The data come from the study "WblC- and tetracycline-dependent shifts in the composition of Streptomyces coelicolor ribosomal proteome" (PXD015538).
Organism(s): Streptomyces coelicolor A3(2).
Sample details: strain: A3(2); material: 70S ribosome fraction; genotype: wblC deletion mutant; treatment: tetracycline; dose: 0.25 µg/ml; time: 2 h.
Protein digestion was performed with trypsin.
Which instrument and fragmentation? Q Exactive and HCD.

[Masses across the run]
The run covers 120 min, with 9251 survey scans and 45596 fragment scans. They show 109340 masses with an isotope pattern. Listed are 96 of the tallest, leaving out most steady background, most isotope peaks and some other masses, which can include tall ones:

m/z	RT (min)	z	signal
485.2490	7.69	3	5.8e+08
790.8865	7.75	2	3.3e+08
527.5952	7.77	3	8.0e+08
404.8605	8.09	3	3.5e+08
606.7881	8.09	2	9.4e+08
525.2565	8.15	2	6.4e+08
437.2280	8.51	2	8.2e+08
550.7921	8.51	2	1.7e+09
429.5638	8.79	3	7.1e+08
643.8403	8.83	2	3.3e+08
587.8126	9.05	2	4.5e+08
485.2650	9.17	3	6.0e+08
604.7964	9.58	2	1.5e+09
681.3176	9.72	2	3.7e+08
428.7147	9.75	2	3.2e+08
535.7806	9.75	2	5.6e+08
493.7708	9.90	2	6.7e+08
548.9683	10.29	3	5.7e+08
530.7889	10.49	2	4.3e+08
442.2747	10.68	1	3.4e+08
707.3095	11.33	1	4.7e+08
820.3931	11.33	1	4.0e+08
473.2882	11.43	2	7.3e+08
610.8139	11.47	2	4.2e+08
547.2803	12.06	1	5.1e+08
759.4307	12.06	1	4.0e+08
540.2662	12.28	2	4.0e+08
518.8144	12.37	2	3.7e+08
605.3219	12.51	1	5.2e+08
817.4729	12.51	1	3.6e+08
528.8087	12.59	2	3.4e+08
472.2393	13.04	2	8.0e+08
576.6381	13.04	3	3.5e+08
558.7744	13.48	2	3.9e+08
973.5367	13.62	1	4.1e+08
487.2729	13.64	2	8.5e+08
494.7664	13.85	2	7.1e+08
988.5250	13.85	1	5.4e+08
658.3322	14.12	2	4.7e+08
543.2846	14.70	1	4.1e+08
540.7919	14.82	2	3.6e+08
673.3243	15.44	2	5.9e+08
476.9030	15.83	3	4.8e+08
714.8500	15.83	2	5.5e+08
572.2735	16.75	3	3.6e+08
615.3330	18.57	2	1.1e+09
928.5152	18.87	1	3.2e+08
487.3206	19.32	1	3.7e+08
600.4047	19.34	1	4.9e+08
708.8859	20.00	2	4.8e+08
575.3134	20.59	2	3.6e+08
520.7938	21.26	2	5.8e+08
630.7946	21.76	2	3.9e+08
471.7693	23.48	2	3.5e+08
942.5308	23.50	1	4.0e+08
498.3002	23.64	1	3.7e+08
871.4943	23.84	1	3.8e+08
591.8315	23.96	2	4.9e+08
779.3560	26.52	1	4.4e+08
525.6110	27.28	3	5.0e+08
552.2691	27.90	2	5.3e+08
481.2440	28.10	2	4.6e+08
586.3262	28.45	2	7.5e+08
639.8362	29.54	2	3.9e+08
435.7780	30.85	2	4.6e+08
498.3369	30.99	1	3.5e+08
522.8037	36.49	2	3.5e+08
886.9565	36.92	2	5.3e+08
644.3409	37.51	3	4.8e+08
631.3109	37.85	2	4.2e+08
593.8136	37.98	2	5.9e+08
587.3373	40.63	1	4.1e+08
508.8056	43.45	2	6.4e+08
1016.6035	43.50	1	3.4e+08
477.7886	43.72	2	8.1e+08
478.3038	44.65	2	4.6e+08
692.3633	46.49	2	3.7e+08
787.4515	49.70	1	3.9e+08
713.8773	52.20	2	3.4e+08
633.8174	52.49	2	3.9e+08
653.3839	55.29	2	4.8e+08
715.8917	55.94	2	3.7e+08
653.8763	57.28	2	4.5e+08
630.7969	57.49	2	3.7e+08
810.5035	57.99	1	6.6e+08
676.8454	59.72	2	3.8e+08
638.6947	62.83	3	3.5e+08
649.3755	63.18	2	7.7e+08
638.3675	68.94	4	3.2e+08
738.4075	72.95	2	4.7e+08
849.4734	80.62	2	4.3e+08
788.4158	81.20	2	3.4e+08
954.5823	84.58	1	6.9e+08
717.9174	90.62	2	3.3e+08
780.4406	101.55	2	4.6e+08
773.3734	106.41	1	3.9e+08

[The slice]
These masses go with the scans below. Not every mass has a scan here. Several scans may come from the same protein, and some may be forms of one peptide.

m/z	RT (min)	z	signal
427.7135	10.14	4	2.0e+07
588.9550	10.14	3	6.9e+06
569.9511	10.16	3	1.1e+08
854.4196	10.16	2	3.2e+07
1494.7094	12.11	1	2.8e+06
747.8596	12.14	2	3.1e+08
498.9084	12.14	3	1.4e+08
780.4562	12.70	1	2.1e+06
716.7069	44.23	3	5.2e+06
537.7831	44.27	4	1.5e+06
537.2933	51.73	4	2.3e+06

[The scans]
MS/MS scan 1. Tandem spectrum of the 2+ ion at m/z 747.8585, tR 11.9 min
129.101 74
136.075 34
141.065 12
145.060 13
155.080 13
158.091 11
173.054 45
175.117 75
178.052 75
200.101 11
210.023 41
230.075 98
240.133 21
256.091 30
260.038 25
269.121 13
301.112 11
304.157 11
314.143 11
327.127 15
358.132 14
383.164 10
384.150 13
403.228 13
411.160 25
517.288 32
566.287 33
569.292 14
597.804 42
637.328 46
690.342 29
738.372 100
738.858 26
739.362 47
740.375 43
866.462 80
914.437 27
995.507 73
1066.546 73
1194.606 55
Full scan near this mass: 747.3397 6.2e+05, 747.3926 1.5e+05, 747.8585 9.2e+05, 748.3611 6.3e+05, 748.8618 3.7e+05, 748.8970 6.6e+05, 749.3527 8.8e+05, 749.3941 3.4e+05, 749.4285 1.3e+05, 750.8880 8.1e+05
Ion assignments:
mz,ion
175.117,y1 +R
304.157,y2 +E
403.228,y3 +V
566.287,y4 +Y
637.328,y5 +A
738.372,y6 +T
866.462,y7 +K
995.507,y8 +E
1066.546,y9 +A
569.292,y10^2 +A
1194.606,y11 +G
597.804,y11^2
690.342,y14^2 +GGA
173.054,b2 +DG
230.075,b3 +G
301.112,b4 +A
358.132,b5 +G
158.091,y1-17
411.160,b6-18
145.060,a2
738.858,precursor-18^2
200.101,internal AGA
136.075,Imm-Y
739.362,precursor-18^2 iso1
Putative peptide: DGGAGAAEKTAYVER (99%)
From: Small ribosomal subunit protein uS5 (rpsE, P46790)

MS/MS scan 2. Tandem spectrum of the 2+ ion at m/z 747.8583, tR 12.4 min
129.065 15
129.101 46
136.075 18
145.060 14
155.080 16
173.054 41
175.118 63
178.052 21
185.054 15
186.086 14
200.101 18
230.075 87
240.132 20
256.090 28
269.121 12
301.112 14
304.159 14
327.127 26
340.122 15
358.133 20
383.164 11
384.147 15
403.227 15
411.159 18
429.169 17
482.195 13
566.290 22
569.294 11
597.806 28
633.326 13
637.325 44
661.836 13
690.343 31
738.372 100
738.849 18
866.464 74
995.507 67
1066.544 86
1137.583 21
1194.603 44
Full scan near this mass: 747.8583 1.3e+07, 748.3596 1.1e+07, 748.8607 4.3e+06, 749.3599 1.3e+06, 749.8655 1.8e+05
The same precursor as scan 1. The peaks in common include scan 1's y6, y7, y8, y9, y10^2, y11, y11^2 and y14^2.
Ion assignments:
mz,ion
175.118,y1 +R
304.159,y2 +E
403.227,y3 +V
566.290,y4 +Y
637.325,y5 +A
738.372,y6 +T
866.464,y7 +K
995.507,y8 +E
1066.544,y9 +A
1137.583,y10 +A
569.294,y10^2
1194.603,y11 +G
597.806,y11^2
633.326,y12^2 +A
661.836,y13^2 +G
690.343,y14^2 +G
173.054,b2 +DG
230.075,b3 +G
301.112,b4 +A
358.133,b5 +G
429.169,b6 +A
340.122,b5-18
411.159,b6-18
482.195,b7-18
145.060,a2
738.849,precursor-18^2
129.065,internal GA
186.086,internal GGA
200.101,internal AGA
136.075,Imm-Y
Putative peptide: DGGAGAAEKTAYVER (99%)
From: Small ribosomal subunit protein uS5 (rpsE, P46790)

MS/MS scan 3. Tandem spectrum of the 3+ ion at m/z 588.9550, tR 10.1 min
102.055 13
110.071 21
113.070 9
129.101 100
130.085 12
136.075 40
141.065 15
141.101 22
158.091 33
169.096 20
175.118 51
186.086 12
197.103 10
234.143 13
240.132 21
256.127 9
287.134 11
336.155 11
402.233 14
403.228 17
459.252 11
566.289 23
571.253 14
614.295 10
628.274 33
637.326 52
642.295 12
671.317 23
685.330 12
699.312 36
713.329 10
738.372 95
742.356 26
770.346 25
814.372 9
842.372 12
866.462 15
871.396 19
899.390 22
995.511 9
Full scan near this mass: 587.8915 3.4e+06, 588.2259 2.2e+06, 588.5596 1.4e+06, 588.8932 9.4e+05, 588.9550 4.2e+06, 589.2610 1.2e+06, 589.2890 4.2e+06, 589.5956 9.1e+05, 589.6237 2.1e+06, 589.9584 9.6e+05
Against scan 1, the neutral mass is about 270.14 Da heavier. The peaks in common include that scan's y1, y3, y4, y5, y6, y7 and y8. Shifted by that mass: scan 1's b4 to 571.253 (b6 here), b5 to 628.274 (b7 here).
Ion assignments:
mz,ion
175.118,y1 +R
403.228,y3 +VE
566.289,y4 +Y
637.326,y5 +A
738.372,y6 +T
866.462,y7 +K
995.511,y8 +E
571.253,b6
628.274,b7 +G
699.312,b8 +A
770.346,b9 +A
899.390,b10 +E
158.091,y1-17
287.134,y2-17
671.317,a8
742.356,a9
871.396,a10
186.086,internal GGA
336.155,internal TAY
102.055,Imm-E
136.075,Imm-Y
Putative peptide: [Carbamidomethyl]-GRDGGAGAAEKTAYVER (55%); else GRD[Carbamidomethyl]GGAGAAEKTAYVER (10%); else another sequence or form (35%)
Same sequence; the site is what is uncertain.
From: Small ribosomal subunit protein uS5 (rpsE, P46790), if the peptide is right

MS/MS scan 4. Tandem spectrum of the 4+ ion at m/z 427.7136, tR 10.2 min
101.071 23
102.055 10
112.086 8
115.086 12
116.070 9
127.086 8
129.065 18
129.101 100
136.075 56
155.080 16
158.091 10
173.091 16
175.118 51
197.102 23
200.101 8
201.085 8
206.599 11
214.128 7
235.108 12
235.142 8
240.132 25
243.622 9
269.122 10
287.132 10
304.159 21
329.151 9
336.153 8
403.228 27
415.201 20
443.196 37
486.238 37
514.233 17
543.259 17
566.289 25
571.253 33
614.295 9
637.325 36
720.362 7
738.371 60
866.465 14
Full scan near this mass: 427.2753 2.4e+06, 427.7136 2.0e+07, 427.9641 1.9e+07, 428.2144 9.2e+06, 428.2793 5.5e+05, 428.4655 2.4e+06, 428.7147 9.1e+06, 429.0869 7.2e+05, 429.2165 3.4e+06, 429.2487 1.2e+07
Against scan 1, this peptide measures about 213.12 Da heavier. Recurring here: scan 1's y1, y2, y3, y4, y5, y6 and y7. Shifted by that mass: scan 1's b3 to 443.196 (b5 here), b4 to 514.233 (b6 here), b5 to 571.253 (b7 here).
Ion assignments:
mz,ion
175.118,y1 +R
304.159,y2 +E
403.228,y3 +V
566.289,y4 +Y
637.325,y5 +A
738.371,y6 +T
866.465,y7 +K
214.128,b2 +GR
329.151,b3 +D
443.196,b5 +GG
514.233,b6 +A
571.253,b7 +G
158.091,y1-17
287.132,y2-17
720.362,y6-18
197.102,b2-17
415.201,a5
486.238,a6
543.259,a7
101.071,internal GA-28
129.065,internal GA
155.080,internal TA-18
173.091,internal TA
200.101,internal AGA
201.085,internal AE
235.108,internal AY
336.153,internal TAY
102.055,Imm-E
112.086,Imm-R-17
136.075,Imm-Y
Putative peptide: GRDGGAGAAEKTAYVER (99%)
From: Small ribosomal subunit protein uS5 (rpsE, P46790)

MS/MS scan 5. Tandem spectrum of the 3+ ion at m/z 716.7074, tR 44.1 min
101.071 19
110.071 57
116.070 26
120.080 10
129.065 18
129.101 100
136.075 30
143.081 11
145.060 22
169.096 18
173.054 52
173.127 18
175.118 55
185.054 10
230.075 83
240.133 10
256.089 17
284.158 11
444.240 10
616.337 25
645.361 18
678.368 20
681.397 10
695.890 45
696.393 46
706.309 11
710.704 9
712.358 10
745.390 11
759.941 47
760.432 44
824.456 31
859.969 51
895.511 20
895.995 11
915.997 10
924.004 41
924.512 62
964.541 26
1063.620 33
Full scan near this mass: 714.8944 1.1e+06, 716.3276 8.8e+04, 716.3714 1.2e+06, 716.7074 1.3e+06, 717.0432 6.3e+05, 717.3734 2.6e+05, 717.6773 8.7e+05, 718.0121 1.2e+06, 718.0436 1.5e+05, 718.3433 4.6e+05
Ion assignments:
mz,ion
175.118,y1 +R
645.361,y11^2
695.890,y12^2 +T
759.941,y13^2 +K
824.456,y14^2 +E
859.969,y15^2 +A
924.004,y17^2 +GA
173.054,b2 +DG
230.075,b3 +G
145.060,a2
710.704,precursor-17^3
101.071,internal GA-28
129.065,internal GA
143.081,internal AA
136.075,Imm-Y
696.393,y12^2 iso1
924.512,y17^2 iso1
Putative peptide: DGGAGAAEKTAYVERVVAINR picked at isotope +1 (99%)
From: Small ribosomal subunit protein uS5 (rpsE, P46790)

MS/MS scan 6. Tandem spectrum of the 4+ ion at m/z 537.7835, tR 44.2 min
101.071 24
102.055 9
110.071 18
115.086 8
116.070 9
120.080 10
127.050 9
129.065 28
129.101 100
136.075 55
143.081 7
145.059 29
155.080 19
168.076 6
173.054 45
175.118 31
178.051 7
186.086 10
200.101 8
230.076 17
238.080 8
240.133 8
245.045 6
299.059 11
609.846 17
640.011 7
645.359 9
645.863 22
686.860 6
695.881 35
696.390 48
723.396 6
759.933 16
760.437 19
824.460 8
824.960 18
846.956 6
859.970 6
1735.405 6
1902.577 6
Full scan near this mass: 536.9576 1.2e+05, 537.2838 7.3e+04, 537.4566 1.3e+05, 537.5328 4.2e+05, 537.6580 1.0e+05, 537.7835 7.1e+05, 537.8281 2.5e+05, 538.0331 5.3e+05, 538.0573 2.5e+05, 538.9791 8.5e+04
Ion assignments:
mz,ion
175.118,y1 +R
609.846,y10^2
645.359,y11^2 +A
695.881,y12^2 +T
759.933,y13^2 +K
824.460,y14^2 +E
859.970,y15^2 +A
640.011,y18^3 +AGA
173.054,b2 +DG
230.076,b3 +G
145.059,a2
186.086,internal GGA
200.101,internal AGA
102.055,Imm-E
136.075,Imm-Y
645.863,y11^2 iso1
760.437,y13^2 iso1
824.960,y14^2 iso1
Putative peptide: DGGAGAAEKTAYVERVVAINR picked at isotope +1 (90%)
From: Small ribosomal subunit protein uS5 (rpsE, P46790)

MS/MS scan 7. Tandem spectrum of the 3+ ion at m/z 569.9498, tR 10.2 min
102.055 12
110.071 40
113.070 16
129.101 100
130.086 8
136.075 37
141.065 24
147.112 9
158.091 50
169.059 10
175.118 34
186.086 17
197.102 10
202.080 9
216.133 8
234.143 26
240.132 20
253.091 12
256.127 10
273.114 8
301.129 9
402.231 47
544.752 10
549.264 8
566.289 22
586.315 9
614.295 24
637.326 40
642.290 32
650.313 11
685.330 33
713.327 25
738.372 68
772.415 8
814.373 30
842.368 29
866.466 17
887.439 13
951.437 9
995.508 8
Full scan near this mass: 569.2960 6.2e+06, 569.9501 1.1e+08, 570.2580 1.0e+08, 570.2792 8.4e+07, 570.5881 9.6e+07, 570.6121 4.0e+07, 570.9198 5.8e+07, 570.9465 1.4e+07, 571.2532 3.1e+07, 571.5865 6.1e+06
Same neutral mass as scan 4, at another charge and at about the same time. Recurring here: scan 4's y1, y4, y5, y6 and y7.
Ion assignments:
mz,ion
175.118,y1 +R
566.289,y4 +YVE
637.326,y5 +A
738.372,y6 +T
866.466,y7 +K
995.508,y8 +E
642.290,b8
713.327,b9 +A
842.368,b10 +E
158.091,y1-17
549.264,y4-17
197.102,b2-17
614.295,a8
685.330,a9
814.373,a10
186.086,internal GGA
102.055,Imm-E
136.075,Imm-Y
Putative peptide: GRDGGAGAAEKTAYVER (90%)
From: Small ribosomal subunit protein uS5 (rpsE, P46790)

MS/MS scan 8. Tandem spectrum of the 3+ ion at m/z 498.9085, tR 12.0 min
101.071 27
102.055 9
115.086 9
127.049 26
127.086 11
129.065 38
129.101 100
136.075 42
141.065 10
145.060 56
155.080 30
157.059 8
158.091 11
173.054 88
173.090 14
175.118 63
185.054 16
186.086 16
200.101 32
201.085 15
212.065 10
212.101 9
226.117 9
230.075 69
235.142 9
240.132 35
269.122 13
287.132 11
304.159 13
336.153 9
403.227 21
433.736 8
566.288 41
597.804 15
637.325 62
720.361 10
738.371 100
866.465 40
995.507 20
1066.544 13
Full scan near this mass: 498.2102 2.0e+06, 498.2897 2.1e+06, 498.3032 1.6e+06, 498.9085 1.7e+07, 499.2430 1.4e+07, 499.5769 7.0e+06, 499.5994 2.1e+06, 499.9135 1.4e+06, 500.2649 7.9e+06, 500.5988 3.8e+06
The same neutral mass as scan 1, at another charge and at about the same time. Shared peaks include that scan's y3, y4, y5, y6, y7, y8, y9 and y11^2.
Ion assignments:
mz,ion
175.118,y1 +R
304.159,y2 +E
403.227,y3 +V
566.288,y4 +Y
637.325,y5 +A
738.371,y6 +T
866.465,y7 +K
433.736,y7^2
995.507,y8 +E
1066.544,y9 +A
597.804,y11^2 +GA
173.054,b2 +DG
230.075,b3 +G
158.091,y1-17
287.132,y2-17
720.361,y6-18
212.065,b3-18
145.060,a2
101.071,internal GA-28
129.065,internal GA
155.080,internal TA-18
173.090,internal TA
186.086,internal GGA
200.101,internal AGA
201.085,internal AE
336.153,internal TAY
102.055,Imm-E
136.075,Imm-Y
Putative peptide: DGGAGAAEKTAYVER (99%)
From: Small ribosomal subunit protein uS5 (rpsE, P46790)

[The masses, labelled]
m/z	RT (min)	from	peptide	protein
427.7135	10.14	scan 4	GRDGGAGAAEKTAYVER	rpsE
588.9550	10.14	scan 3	[Carbamidomethyl]-GRDGGAGAAEKTAYVER (uncertain)	rpsE, if the peptide is right
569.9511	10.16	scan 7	GRDGGAGAAEKTAYVER	rpsE
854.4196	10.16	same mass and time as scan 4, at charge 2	GRDGGAGAAEKTAYVER	rpsE
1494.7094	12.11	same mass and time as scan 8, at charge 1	DGGAGAAEKTAYVER	rpsE
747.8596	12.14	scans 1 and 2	DGGAGAAEKTAYVER	rpsE
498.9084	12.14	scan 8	DGGAGAAEKTAYVER	rpsE
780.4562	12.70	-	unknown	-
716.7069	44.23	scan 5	DGGAGAAEKTAYVERVVAINR picked at isotope +1	rpsE
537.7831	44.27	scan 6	DGGAGAAEKTAYVERVVAINR picked at isotope +1	rpsE
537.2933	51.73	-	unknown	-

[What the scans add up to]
- Scans 1, 2, 4, 5, 6, 7 and 8: 3 peptides of Small ribosomal subunit protein uS5 (rpsE, P46790). These scans cover residues 21-43 of its 201 residues. Scan 3 may belong here too.